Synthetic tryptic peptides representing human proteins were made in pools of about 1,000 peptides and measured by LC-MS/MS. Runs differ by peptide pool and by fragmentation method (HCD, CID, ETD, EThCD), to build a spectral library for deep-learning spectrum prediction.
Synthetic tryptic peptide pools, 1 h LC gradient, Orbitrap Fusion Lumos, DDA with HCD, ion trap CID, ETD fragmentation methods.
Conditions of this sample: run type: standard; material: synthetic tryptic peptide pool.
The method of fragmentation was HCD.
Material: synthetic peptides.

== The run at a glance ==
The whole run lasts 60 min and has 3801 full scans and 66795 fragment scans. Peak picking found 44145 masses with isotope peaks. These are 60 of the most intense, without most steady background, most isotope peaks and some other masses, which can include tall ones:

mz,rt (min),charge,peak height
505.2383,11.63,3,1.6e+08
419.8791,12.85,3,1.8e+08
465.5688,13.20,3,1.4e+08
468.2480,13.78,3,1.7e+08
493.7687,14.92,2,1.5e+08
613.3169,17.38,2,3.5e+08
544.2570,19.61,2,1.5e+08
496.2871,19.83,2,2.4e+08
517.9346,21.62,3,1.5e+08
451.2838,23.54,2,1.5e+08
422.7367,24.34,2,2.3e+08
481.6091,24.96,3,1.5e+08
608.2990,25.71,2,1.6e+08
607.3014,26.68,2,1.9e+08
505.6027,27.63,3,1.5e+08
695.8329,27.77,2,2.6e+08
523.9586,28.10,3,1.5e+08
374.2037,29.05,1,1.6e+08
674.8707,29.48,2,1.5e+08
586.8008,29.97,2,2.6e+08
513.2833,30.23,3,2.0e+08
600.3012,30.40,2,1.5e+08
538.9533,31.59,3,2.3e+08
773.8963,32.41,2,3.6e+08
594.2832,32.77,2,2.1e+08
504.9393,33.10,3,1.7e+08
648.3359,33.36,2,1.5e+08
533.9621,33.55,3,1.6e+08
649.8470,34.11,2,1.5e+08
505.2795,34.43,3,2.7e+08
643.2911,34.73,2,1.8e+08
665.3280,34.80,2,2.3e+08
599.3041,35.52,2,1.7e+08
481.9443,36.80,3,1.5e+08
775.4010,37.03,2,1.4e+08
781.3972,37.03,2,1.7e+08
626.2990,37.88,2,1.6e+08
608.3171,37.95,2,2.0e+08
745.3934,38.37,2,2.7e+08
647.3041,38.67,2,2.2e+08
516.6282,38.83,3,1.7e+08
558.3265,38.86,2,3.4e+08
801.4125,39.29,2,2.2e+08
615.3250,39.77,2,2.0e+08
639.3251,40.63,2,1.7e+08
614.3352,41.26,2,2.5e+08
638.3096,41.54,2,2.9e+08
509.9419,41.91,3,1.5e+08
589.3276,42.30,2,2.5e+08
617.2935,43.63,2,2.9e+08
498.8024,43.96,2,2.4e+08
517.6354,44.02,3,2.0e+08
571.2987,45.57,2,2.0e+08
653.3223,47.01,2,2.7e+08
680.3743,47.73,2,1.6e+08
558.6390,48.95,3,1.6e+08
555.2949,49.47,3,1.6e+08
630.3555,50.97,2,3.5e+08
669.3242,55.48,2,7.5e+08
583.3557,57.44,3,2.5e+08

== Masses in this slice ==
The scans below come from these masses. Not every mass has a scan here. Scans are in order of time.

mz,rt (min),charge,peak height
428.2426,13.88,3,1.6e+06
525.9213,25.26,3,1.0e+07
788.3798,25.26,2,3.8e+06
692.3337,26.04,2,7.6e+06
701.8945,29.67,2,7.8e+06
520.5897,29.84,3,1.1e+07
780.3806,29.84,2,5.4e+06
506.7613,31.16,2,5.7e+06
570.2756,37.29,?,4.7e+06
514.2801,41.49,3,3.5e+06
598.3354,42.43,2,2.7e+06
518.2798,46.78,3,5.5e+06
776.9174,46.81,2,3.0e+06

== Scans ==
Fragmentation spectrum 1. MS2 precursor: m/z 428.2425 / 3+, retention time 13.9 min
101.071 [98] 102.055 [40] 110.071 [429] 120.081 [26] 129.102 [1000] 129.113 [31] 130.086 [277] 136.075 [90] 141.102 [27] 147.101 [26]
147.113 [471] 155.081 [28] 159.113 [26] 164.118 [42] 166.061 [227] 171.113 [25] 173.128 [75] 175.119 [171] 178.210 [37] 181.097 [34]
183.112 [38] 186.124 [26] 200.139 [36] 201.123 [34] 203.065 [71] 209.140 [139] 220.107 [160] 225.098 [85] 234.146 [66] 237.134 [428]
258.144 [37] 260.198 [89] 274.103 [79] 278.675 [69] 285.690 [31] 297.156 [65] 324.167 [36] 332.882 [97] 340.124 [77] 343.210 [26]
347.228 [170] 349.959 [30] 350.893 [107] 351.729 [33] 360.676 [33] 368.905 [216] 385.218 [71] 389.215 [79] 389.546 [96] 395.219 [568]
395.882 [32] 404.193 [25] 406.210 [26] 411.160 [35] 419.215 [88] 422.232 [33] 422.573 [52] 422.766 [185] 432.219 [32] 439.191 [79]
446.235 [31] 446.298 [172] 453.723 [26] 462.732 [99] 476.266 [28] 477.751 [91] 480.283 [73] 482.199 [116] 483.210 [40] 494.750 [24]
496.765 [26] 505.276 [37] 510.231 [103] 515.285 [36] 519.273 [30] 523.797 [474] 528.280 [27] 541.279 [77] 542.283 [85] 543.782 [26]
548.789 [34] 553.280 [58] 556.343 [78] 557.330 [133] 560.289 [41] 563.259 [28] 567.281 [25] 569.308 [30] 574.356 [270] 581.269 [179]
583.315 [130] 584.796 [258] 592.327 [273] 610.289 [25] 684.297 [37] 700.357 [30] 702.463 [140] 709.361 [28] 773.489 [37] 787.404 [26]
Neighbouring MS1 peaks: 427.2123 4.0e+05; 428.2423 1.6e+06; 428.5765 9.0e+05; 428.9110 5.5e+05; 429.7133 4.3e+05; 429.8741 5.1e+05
Shortlist:
* VHSDAAKQVSIK | 0.99
Matched peaks: 101.07 is Imm-Q; 110.07 is Imm-H; 129.10 is y1-H2O; 130.09 is y1-NH3; 147.11 is y1; 173.13 is SI-CO internal; 183.11 is SI-H2O internal; 200.14 is AK internal; 201.12 is SI internal; 203.07 is SD internal; 209.14 is a2; 225.10 is HS internal; 237.13 is b2; 260.20 is y2; 274.10 is SDA internal; 278.68 is y5-H2O++; 324.17 is b3; 340.12 is HSD internal; 347.23 is y3; 351.73 is y6++; 395.22 is y11+++; 411.16 is HSDA internal; 419.22 is b8++; 422.57 is prec-NH3+++; 422.77 is y8++; 439.19 is b4; 446.30 is y4; 480.28 is y9++; 510.23 is b5; 515.29 is y10-NH3++; 523.80 is y10++; 553.28 is a6; 556.34 is y5-H2O; 557.33 is y5-NH3; 560.29 is b11-NH3++; 563.26 is b6-H2O; 574.36 is y5; 581.27 is b6; 583.32 is y11-H2O++; 592.33 is y11++; 709.36 is b7; 773.49 is y7

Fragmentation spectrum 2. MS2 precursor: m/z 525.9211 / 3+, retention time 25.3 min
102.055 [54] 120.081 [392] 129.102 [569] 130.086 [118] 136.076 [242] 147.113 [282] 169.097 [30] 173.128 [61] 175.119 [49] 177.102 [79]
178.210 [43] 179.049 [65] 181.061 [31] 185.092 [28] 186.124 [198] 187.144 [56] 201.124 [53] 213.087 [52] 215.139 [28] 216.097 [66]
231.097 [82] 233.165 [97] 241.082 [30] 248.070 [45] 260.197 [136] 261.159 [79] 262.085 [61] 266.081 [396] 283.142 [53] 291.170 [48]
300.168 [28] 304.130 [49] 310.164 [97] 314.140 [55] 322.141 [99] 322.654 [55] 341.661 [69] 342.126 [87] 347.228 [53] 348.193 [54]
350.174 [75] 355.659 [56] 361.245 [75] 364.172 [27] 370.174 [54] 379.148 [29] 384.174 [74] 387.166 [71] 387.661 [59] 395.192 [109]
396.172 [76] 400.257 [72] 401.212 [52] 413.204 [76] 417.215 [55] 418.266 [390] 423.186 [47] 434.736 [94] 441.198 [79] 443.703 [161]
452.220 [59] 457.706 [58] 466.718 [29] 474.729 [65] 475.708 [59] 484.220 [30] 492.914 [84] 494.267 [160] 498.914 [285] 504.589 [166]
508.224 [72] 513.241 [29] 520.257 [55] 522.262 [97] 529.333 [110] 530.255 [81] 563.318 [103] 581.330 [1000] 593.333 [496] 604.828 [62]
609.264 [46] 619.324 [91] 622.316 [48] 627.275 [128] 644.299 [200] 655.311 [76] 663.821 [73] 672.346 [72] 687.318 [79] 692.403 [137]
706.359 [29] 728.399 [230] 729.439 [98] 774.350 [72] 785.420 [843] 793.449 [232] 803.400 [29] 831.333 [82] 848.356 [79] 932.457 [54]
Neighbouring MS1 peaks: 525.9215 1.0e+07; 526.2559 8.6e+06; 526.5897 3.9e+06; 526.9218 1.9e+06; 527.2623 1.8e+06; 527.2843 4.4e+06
Shortlist:
* GKNTENM[Oxidation]GFYGTLK | 0.99
Matched peaks: 102.06 is Imm-E; 120.08 is Imm-F; 129.10 is y1-H2O; 130.09 is y1-NH3; 136.08 is Imm-Y; 147.11 is y1; 169.10 is b2-NH3; 186.12 is b2; 187.14 is TL-CO internal; 201.12 is y4-NH3++; 213.09 is TE-H2O internal; 215.14 is TL internal; 216.10 is NT internal; 231.10 is TE internal; 260.20 is y2; 262.09 is NM[Oxidation] internal; 283.14 is b3-NH3; 291.17 is y5++; 300.17 is b3; 304.13 is YGT-H2O internal; 314.14 is b6-NH3++; 322.14 is YGT internal; 322.65 is b6++; 361.25 is y3; 387.17 is b7-H2O++; 387.66 is b7-NH3++; 396.17 is b7++; 400.26 is y4-H2O; 401.21 is b4; 418.27 is y4; 504.59 is prec-CH4SO+++; 530.26 is b5; 563.32 is y5-H2O; 581.33 is y5; 627.28 is b6-NH3; 644.30 is b6; 728.40 is y6; 785.42 is y7; 831.33 is b8-NH3; 848.36 is b8; 932.46 is y8

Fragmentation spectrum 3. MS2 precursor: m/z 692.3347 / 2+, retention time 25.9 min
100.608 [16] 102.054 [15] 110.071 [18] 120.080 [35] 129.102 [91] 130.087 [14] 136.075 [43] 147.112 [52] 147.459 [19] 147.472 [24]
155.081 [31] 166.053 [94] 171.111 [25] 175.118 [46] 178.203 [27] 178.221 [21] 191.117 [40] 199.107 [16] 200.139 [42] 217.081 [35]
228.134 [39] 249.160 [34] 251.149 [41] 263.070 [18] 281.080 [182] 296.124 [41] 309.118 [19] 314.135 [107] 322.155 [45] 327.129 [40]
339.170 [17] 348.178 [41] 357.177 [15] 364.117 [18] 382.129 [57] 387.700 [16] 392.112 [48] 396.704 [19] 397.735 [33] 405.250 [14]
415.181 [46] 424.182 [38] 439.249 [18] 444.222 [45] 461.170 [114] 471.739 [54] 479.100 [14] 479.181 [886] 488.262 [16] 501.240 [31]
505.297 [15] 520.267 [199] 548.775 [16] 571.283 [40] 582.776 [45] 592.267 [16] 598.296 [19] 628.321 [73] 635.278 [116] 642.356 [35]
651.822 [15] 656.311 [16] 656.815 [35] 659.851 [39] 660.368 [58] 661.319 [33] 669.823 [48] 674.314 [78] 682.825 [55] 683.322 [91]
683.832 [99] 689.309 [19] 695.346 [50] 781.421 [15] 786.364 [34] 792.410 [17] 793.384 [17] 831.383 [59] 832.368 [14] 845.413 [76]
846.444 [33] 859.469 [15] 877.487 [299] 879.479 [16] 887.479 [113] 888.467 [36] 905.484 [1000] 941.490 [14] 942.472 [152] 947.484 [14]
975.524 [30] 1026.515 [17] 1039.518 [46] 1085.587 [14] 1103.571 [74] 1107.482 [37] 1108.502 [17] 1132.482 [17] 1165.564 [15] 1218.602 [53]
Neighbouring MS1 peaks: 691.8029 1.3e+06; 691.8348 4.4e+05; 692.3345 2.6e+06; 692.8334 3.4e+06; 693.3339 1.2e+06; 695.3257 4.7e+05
Shortlist:
* EGTRGPPPLPTDM[Oxidation] | 0.99
Matched peaks: 102.05 is a1; 155.08 is GP internal; 166.05 is y1; 171.11 is PT-CO internal; 199.11 is PT internal; 217.08 is y2-CH4SO; 263.07 is y2-H2O; 281.08 is y2; 296.12 is PTD-H2O internal; 314.14 is PTD internal; 339.17 is b7-H2O++; 348.18 is b7++; 364.12 is y3-H2O; 382.13 is y3; 387.70 is b8-H2O++; 396.70 is b8++; 405.25 is PPPL internal; 415.18 is y4-CH4SO; 444.22 is b4; 461.17 is y4-H2O; 479.18 is y4; 501.24 is b5; 548.78 is y10++; 592.27 is y5; 598.30 is b6; 683.32 is prec-H2O++; 683.83 is prec-NH3++; 689.31 is y6; 695.35 is b7; 786.36 is y7; 792.41 is b8; 877.49 is a9; 887.48 is b9-H2O; 888.47 is b9-NH3; 905.48 is b9; 1085.59 is b11-H2O; 1103.57 is b11; 1218.60 is b12

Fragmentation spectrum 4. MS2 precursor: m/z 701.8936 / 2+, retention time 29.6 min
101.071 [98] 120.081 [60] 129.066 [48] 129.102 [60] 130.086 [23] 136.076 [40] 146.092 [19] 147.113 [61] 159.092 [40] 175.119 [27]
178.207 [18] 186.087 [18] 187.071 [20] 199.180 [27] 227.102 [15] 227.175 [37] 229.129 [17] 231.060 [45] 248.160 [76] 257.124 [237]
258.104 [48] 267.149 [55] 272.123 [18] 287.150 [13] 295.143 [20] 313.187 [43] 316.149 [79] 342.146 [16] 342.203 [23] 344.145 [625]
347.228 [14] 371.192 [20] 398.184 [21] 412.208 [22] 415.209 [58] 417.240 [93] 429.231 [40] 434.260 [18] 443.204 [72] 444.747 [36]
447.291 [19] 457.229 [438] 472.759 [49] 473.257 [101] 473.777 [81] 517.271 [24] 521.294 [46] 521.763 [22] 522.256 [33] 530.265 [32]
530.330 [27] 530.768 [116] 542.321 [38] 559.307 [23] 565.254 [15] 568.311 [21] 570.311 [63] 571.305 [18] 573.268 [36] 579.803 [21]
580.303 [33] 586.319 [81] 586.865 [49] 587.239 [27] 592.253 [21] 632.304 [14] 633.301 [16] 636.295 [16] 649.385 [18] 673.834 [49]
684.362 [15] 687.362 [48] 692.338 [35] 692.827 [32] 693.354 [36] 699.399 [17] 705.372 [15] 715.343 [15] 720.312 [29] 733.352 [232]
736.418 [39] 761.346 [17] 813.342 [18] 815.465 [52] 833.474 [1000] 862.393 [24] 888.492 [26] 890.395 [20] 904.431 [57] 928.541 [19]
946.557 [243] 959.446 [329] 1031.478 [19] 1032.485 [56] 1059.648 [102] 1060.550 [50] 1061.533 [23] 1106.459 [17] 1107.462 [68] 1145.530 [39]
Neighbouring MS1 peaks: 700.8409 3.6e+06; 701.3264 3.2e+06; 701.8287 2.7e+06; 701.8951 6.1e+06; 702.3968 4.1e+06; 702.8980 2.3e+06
Shortlist:
* EDVILKTEQVTK | 0.98
Matched peaks: 101.07 is Imm-Q; 129.10 is y1-H2O; 130.09 is y1-NH3; 147.11 is y1; 199.18 is IL-CO internal; 227.18 is IL internal; 248.16 is y2; 258.10 is EQ internal; 316.15 is a3; 344.15 is b3; 347.23 is y3; 417.24 is y7++; 429.23 is a4; 457.23 is b4; 473.78 is y8++; 530.33 is y9++; 542.32 is a5; 570.31 is b5; 571.31 is b5 M+1; 586.32 is y5-H2O; 687.36 is y6-H2O; 705.37 is y6; 815.47 is y7-H2O; 833.47 is y7; 928.54 is y8-H2O; 946.56 is y8; 1059.65 is y9

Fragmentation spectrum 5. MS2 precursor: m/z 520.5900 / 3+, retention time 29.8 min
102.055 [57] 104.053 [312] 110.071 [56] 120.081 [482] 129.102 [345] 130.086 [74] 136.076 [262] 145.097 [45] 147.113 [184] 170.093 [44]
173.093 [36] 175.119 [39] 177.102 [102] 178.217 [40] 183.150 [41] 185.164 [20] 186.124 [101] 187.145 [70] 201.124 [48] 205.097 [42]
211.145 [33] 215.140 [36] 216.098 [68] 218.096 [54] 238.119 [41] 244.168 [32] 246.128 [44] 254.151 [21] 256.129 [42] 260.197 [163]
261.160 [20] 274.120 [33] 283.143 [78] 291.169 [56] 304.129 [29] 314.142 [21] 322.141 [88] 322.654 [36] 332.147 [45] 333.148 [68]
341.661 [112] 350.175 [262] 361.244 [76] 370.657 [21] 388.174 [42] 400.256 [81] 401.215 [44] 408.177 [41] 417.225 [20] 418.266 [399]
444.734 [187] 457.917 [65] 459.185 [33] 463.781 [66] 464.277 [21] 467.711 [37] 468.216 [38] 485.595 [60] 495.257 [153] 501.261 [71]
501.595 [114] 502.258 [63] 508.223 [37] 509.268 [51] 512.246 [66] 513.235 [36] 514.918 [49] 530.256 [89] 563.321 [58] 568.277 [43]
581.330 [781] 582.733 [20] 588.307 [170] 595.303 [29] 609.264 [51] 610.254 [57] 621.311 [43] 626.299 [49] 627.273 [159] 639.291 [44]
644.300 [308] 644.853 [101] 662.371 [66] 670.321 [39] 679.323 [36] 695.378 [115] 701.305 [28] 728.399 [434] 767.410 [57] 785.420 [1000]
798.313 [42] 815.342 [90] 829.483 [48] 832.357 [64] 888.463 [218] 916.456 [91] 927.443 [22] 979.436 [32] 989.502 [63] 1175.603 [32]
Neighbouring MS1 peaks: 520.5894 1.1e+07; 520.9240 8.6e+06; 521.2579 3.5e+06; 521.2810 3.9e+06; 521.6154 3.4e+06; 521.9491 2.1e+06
Relative to scan 2, the neutral mass is about 15.99 Da lighter. The peaks in common include scan 2's y1, y2, y3, y4, y5, y5++, y6 and y7. Shifted by that mass, divided by the ion's charge: that scan's b7++ to 388.17, b8 to 832.36, y8 to 916.46.
Shortlist:
* GKNTENMGFYGTLK | 0.99
Matched peaks: 102.06 is Imm-E; 104.05 is Imm-M; 120.08 is Imm-F; 129.10 is y1-H2O; 130.09 is y1-NH3; 136.08 is Imm-Y; 147.11 is y1; 177.10 is GF-CO internal; 186.12 is b2; 187.15 is TL-CO internal; 201.12 is y4-NH3++; 205.10 is GF internal; 215.14 is TL internal; 216.10 is NT internal; 260.20 is y2; 283.14 is b3-NH3; 291.17 is y5++; 304.13 is YGT-H2O internal; 314.14 is b6-NH3++; 322.14 is YGT internal; 322.65 is b6++; 361.24 is y3; 388.17 is b7++; 400.26 is y4-H2O; 401.22 is b4; 418.27 is y4; 459.19 is NTEN internal; 502.26 is a5; 512.25 is b5-H2O; 513.24 is b5-NH3; 514.92 is prec-NH3+++; 530.26 is b5; 563.32 is y5-H2O; 581.33 is y5; 627.27 is b6-NH3; 644.30 is b6; 728.40 is y6; 767.41 is y7-H2O; 785.42 is y7; 815.34 is b8-NH3; 832.36 is b8; 916.46 is y8; 979.44 is b9
Probably co-isolated: ATTLSVTPEMERVK [z=3] - 173.09 is b2; 662.37 is y5; 888.46 is y7; 989.50 is y8; 1175.60 is y10

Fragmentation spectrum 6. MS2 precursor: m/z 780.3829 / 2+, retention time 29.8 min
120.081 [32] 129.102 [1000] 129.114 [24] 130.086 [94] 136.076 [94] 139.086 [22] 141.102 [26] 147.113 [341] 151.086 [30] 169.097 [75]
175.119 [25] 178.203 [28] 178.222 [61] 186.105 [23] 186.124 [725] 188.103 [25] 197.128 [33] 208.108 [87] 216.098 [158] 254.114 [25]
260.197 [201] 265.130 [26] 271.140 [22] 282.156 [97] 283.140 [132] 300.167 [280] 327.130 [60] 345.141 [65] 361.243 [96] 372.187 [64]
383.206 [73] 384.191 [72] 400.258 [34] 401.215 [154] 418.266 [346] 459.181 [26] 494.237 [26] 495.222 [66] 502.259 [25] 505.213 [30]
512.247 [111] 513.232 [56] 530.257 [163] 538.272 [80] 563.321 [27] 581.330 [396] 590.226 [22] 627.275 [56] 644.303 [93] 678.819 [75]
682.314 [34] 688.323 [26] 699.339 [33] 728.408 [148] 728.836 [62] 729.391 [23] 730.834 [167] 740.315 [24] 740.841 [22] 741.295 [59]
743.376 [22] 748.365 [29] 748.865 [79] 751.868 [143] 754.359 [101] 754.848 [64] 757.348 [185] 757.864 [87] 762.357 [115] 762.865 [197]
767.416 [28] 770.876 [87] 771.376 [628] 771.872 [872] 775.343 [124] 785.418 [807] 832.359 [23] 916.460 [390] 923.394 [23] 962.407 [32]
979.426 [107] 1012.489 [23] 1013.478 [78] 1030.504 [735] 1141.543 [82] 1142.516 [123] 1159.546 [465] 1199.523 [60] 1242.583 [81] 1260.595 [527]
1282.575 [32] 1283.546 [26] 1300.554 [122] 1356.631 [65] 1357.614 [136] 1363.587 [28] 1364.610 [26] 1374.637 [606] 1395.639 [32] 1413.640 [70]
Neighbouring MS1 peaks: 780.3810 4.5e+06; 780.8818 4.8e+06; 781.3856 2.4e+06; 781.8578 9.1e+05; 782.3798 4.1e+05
The same neutral mass as scan 5, in a different charge state and at about the same time. The peaks in common include scan 5's b9, y1, y2, y3, y4, y5, y7 and y8.
Shortlist:
* GKNTENMGFYGTLK | 0.99
Matched peaks: 120.08 is Imm-F; 129.10 is y1-H2O; 130.09 is y1-NH3; 136.08 is Imm-Y; 147.11 is y1; 169.10 is b2-NH3; 186.12 is b2; 188.10 is NT-CO internal; 216.10 is NT internal; 260.20 is y2; 282.16 is b3-H2O; 283.14 is b3-NH3; 300.17 is b3; 327.13 is NTE-H2O internal; 345.14 is NTE internal; 361.24 is y3; 383.21 is b4-H2O; 384.19 is b4-NH3; 400.26 is y4-H2O; 401.22 is b4; 418.27 is y4; 459.18 is NTEN internal; 502.26 is a5; 512.25 is b5-H2O; 513.23 is b5-NH3; 530.26 is b5; 563.32 is y5-H2O; 581.33 is y5; 627.28 is b6-NH3; 644.30 is b6; 678.82 is y12-H2O++; 751.87 is y13++; 767.42 is y7-H2O; 771.38 is prec-H2O++; 771.87 is prec-NH3++; 775.34 is b7; 785.42 is y7; 832.36 is b8; 916.46 is y8; 962.41 is b9-NH3; 979.43 is b9; 1012.49 is y9-H2O; 1013.48 is y9-NH3; 1030.50 is y9; 1141.54 is y10-H2O; 1159.55 is y10; 1199.52 is b11; 1242.58 is y11-H2O; 1260.60 is y11; 1283.55 is b12-NH3; 1300.55 is b12; 1356.63 is y12-H2O; 1357.61 is y12-NH3; 1374.64 is y12; 1395.64 is b13-H2O; 1413.64 is b13

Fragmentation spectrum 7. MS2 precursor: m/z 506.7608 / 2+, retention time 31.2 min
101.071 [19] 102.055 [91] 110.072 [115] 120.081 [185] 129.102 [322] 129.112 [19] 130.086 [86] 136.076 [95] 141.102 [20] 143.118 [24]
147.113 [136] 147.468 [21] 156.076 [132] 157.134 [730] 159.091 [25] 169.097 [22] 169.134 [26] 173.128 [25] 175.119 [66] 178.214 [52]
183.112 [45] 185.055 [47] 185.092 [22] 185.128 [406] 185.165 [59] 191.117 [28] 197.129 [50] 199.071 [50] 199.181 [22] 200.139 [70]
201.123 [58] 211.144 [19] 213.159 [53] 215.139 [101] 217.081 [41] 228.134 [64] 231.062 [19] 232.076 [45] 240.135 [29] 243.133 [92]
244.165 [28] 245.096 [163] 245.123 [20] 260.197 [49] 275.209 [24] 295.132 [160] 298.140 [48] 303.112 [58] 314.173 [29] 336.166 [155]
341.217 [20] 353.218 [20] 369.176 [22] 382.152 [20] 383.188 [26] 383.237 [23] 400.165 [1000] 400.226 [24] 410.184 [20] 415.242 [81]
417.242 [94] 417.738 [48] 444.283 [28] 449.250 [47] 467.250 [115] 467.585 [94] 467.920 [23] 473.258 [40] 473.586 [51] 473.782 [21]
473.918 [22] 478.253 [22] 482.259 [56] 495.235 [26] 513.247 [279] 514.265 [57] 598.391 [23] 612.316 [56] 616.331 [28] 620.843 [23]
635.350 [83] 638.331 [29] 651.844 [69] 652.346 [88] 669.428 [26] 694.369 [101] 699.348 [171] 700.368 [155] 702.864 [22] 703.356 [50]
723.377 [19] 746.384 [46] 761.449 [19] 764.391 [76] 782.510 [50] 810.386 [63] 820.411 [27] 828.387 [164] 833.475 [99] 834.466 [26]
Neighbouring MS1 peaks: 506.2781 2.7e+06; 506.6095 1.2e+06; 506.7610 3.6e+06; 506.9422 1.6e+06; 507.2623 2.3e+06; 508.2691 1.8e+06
Shortlist:
* ALESVLPM[Oxidation]H | 0.99
Matched peaks: 102.06 is Imm-E; 110.07 is Imm-H; 156.08 is y1; 157.13 is a2; 185.13 is b2; 185.17 is VL-CO internal; 199.07 is ES-H2O internal; 211.14 is LP internal; 213.16 is VL internal; 215.14 is LE-CO internal; 217.08 is ES internal; 243.13 is LE internal; 245.10 is PM[Oxidation] internal; 303.11 is y2; 314.17 is b3; 336.17 is y3-CH4SO; 382.15 is y3-H2O; 383.19 is b4-H2O; 400.17 is y3; 449.25 is y4-CH4SO; 482.26 is b5-H2O; 495.24 is y4-H2O; 513.25 is y4; 612.32 is y5; 635.35 is y6-CH4SO; 699.35 is y6; 764.39 is y7-CH4SO; 810.39 is y7-H2O; 828.39 is y7

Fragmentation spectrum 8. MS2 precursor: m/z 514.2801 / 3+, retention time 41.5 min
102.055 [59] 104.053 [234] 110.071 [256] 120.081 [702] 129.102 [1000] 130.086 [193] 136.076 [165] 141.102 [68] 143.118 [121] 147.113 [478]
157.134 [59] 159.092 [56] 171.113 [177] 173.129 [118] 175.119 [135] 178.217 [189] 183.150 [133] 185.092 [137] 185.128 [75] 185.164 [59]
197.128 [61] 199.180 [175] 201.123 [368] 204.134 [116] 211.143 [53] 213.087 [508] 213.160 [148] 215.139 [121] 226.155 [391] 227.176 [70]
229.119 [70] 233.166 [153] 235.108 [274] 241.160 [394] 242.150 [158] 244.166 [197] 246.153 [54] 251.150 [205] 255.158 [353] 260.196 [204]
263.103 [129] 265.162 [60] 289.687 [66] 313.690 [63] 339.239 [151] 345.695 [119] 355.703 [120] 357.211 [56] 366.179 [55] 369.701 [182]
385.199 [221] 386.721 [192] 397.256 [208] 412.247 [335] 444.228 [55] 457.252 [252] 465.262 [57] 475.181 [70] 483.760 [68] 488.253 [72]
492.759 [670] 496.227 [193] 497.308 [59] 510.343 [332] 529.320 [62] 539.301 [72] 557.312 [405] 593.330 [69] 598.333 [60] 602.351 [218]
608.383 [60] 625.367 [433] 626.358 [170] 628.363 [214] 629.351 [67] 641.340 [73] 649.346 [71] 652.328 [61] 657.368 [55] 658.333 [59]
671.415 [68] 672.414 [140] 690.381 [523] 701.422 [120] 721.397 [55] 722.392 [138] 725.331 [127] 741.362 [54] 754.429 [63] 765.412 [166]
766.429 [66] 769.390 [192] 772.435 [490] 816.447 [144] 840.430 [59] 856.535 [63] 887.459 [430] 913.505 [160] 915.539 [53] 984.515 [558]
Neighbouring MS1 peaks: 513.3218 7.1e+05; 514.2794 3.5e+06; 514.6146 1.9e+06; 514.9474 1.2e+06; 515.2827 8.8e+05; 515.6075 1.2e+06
Shortlist:
* PKISMPDFDLHLK | 0.99
Matched peaks: 104.05 is Imm-M; 110.07 is Imm-H; 120.08 is Imm-F; 129.10 is y1-H2O; 130.09 is y1-NH3; 147.11 is y1; 173.13 is IS-CO internal; 185.09 is PD-CO internal; 201.12 is IS internal; 213.09 is PD internal; 226.16 is b2; 229.12 is DL internal; 235.11 is DF-CO internal; 251.15 is LH internal; 260.20 is y2; 263.10 is DF internal; 339.24 is b3; 366.18 is DLH internal; 385.20 is b7++; 386.72 is y6++; 397.26 is y3; 475.18 is PDFD internal; 483.76 is y8-H2O++; 492.76 is y8++; 510.34 is y4; 529.32 is a5; 539.30 is b5-H2O; 557.31 is b5; 625.37 is y5; 658.33 is y11++; 722.39 is y12++; 725.33 is PDFDLH internal; 754.43 is y6-H2O; 769.39 is b7; 772.44 is y6; 887.46 is y7; 984.52 is y8

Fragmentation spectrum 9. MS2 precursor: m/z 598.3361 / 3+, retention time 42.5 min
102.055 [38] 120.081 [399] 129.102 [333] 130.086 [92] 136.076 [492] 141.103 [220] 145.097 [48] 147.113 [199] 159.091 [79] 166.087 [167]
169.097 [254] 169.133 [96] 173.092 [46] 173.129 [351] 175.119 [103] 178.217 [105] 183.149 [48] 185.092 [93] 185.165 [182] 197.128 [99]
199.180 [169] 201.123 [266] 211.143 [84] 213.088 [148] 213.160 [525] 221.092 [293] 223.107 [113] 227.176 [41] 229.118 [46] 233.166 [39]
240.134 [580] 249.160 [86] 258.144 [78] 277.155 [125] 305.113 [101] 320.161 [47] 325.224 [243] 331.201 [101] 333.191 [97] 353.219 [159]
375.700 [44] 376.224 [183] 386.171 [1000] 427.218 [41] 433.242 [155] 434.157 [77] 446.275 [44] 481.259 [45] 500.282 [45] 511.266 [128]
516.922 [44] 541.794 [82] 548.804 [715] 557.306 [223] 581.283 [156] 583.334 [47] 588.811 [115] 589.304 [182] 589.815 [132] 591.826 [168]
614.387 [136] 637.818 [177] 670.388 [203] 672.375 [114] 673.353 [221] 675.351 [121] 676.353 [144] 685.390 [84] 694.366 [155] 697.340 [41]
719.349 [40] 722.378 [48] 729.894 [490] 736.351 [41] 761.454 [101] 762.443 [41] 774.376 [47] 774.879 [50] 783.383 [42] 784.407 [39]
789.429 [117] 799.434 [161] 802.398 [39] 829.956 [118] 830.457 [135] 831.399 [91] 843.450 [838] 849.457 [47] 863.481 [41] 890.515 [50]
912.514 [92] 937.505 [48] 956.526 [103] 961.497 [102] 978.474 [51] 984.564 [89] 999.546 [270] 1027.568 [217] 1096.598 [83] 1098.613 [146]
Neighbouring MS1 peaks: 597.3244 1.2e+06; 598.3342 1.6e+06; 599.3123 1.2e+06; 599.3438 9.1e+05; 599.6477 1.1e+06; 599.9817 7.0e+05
Shortlist: no reliable match

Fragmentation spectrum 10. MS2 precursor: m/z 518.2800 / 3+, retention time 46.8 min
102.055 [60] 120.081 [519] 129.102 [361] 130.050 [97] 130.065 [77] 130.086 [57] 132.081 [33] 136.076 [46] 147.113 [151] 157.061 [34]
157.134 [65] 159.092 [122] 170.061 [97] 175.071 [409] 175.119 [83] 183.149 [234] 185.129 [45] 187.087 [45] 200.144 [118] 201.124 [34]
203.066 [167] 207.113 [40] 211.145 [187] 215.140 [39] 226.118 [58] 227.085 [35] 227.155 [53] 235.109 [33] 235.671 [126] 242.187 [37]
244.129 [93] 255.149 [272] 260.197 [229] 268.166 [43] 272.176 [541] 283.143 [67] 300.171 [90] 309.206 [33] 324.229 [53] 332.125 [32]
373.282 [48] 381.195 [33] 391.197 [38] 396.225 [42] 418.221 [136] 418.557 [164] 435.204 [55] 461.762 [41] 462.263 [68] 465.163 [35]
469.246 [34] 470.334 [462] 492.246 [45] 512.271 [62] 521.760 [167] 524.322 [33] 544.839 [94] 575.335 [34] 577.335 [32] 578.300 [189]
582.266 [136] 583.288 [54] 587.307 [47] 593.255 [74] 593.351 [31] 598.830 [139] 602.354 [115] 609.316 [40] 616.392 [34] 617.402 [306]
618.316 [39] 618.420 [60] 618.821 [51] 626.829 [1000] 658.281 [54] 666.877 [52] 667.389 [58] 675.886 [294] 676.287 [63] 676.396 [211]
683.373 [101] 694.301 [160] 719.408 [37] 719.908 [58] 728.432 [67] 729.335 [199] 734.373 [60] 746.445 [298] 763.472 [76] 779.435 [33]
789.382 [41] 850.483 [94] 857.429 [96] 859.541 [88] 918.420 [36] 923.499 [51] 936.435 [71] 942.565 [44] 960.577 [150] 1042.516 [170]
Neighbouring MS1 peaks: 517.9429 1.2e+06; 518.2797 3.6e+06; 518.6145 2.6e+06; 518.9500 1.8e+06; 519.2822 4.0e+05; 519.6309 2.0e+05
Shortlist:
* DSFDKTIEFPILK | 0.99
Matched peaks: 102.06 is Imm-E; 120.08 is Imm-F; 129.10 is y1-H2O; 130.09 is y1-NH3; 147.11 is y1; 175.07 is a2; 203.07 is b2; 227.16 is y4-NH3++; 235.67 is y4++; 242.19 is y2-H2O; 260.20 is y2; 309.21 is y5++; 324.23 is PIL internal; 332.13 is b3-H2O; 373.28 is y3; 391.20 is FDK internal; 465.16 is b4; 470.33 is y4; 492.25 is FDKT internal; 512.27 is prec-H2O+++; 544.84 is y9++; 582.27 is b10-NH3++; 593.26 is b5; 593.35 is y10-H2O++; 602.35 is y10++; 617.40 is y5; 666.88 is y11-H2O++; 667.39 is y11-H2O++ M+1; 675.89 is y11++; 676.29 is b6-H2O; 676.40 is y11++ M+1; 694.30 is b6; 719.41 is y12++; 719.91 is y12++ M+1; 728.43 is y6-H2O; 746.45 is y6; 789.38 is b7-H2O; 918.42 is b8-H2O; 936.44 is b8; 942.57 is y8-H2O; 960.58 is y8

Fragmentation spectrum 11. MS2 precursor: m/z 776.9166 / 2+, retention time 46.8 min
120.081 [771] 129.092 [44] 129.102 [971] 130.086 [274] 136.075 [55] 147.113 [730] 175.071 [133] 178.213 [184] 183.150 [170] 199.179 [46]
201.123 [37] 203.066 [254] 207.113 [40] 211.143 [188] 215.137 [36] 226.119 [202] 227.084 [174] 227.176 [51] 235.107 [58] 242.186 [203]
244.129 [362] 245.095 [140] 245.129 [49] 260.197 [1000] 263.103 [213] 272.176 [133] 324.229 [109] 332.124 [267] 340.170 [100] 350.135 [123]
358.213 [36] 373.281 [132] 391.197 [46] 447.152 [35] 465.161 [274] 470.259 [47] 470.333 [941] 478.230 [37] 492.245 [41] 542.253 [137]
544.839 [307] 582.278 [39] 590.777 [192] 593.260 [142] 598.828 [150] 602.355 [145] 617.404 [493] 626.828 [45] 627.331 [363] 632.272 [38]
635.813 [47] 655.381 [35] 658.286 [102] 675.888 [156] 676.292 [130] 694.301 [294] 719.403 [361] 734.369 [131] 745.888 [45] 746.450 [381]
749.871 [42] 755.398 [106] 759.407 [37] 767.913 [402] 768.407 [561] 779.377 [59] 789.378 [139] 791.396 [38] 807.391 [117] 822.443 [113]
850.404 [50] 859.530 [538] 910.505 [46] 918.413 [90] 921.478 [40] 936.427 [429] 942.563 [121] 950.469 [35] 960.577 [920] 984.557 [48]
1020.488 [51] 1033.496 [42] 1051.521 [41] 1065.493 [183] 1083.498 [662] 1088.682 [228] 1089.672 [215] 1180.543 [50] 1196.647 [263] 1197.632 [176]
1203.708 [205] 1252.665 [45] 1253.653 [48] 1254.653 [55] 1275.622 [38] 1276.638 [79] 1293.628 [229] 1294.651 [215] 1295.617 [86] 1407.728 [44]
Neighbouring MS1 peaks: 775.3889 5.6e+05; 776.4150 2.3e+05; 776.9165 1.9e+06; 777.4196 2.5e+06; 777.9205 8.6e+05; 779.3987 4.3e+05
The same neutral mass as scan 10, at another charge and at about the same time. Recurring here: that scan's y4, y5, y6, y8, y9++, y10++, y11++ and y12++.
Shortlist:
* DSFDKTIEFPILK | 0.99
Matched peaks: 120.08 is Imm-F; 129.10 is y1-H2O; 130.09 is y1-NH3; 147.11 is y1; 175.07 is a2; 183.15 is PI-CO internal; 199.18 is IL-CO internal; 203.07 is b2; 207.11 is SF-CO internal; 211.14 is PI internal; 215.14 is TI internal; 227.18 is IL internal; 235.11 is SF internal; 242.19 is y2-H2O; 244.13 is DK internal; 245.13 is FP internal; 260.20 is y2; 263.10 is FD internal; 324.23 is PIL internal; 332.12 is b3-H2O; 350.14 is b3; 358.21 is FPI internal; 373.28 is y3; 391.20 is FDK internal; 447.15 is b4-H2O; 465.16 is b4; 470.33 is y4; 478.23 is SFDK internal; 492.25 is FDKT internal; 542.25 is b9++; 544.84 is y9++; 590.78 is b10++; 593.26 is b5; 602.36 is y10++; 617.40 is y5; 675.89 is y11++; 676.29 is b6-H2O; 694.30 is b6; 719.40 is y12++; 746.45 is y6; 767.91 is prec-H2O++; 768.41 is prec-NH3++; 789.38 is b7-H2O; 807.39 is b7; 859.53 is y7; 918.41 is b8-H2O; 936.43 is b8; 942.56 is y8-H2O; 960.58 is y8; 1065.49 is b9-H2O; 1083.50 is b9; 1088.68 is y9; 1089.67 is y9 M+1; 1180.54 is b10; 1203.71 is y10; 1275.62 is b11-H2O; 1293.63 is b11; 1294.65 is b11 M+1

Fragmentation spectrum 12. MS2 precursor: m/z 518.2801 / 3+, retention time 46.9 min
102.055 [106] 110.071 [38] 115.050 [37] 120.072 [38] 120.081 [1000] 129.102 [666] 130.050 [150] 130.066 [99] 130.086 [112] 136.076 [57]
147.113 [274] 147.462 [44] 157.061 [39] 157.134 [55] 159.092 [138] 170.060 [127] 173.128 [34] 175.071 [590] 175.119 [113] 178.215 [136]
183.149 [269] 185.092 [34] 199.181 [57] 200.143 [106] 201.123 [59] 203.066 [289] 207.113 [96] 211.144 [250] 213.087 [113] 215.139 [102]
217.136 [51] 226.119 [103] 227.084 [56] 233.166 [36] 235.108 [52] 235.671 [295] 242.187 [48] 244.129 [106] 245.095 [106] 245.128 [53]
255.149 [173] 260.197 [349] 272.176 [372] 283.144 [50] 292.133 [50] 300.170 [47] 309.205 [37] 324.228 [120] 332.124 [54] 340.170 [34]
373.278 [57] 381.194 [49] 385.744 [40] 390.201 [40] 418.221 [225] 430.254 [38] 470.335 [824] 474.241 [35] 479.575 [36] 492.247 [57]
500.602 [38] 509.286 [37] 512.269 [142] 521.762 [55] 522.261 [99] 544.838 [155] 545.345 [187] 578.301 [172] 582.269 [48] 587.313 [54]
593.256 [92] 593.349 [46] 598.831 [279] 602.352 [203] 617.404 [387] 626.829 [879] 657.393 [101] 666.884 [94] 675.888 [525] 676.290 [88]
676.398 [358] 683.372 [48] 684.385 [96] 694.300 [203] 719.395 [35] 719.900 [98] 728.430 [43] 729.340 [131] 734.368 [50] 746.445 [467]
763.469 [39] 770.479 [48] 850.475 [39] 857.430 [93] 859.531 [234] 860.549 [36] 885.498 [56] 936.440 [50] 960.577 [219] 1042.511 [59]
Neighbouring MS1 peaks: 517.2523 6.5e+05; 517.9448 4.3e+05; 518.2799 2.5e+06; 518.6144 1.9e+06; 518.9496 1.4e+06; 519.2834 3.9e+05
Same neutral mass as scan 11, in a different charge state and at about the same time. The peaks in common include that scan's y5, y6, y7, y8, y9++, y10++, y11++ and y12++.
Shortlist:
* DSFDKTIEFPILK | 0.99
Matched peaks: 102.06 is Imm-E; 120.08 is Imm-F; 129.10 is y1-H2O; 130.09 is y1-NH3; 147.11 is y1; 175.07 is a2; 183.15 is PI-CO internal; 203.07 is b2; 207.11 is SF-CO internal; 211.14 is PI internal; 215.14 is TI internal; 217.14 is FP-CO internal; 235.11 is SF internal; 235.67 is y4++; 242.19 is y2-H2O; 244.13 is DK internal; 245.13 is FP internal; 260.20 is y2; 309.21 is y5++; 324.23 is PIL internal; 332.12 is b3-H2O; 373.28 is y3; 390.20 is IEF internal; 470.34 is y4; 492.25 is FDKT internal; 544.84 is y9++; 545.35 is y9++ M+1; 582.27 is b10-NH3++; 593.26 is b5; 593.35 is y10-H2O++; 602.35 is y10++; 617.40 is y5; 666.88 is y11-H2O++; 675.89 is y11++; 676.29 is b6-H2O; 676.40 is y11++ M+1; 694.30 is b6; 719.40 is y12++; 728.43 is y6-H2O; 746.45 is y6; 859.53 is y7; 860.55 is y7 M+1; 936.44 is b8; 960.58 is y8

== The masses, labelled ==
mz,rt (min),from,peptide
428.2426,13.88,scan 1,VHSDAAKQVSIK
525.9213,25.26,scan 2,GKNTENM[Oxidation]GFYGTLK
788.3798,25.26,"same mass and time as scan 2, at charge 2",GKNTENM[Oxidation]GFYGTLK
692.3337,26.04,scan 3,EGTRGPPPLPTDM[Oxidation]
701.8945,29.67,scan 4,EDVILKTEQVTK
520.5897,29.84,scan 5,GKNTENMGFYGTLK
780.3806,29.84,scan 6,GKNTENMGFYGTLK
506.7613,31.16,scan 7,ALESVLPM[Oxidation]H
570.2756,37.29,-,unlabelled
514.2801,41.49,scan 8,PKISMPDFDLHLK
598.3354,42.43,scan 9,unlabelled
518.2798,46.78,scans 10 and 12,DSFDKTIEFPILK
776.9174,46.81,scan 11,DSFDKTIEFPILK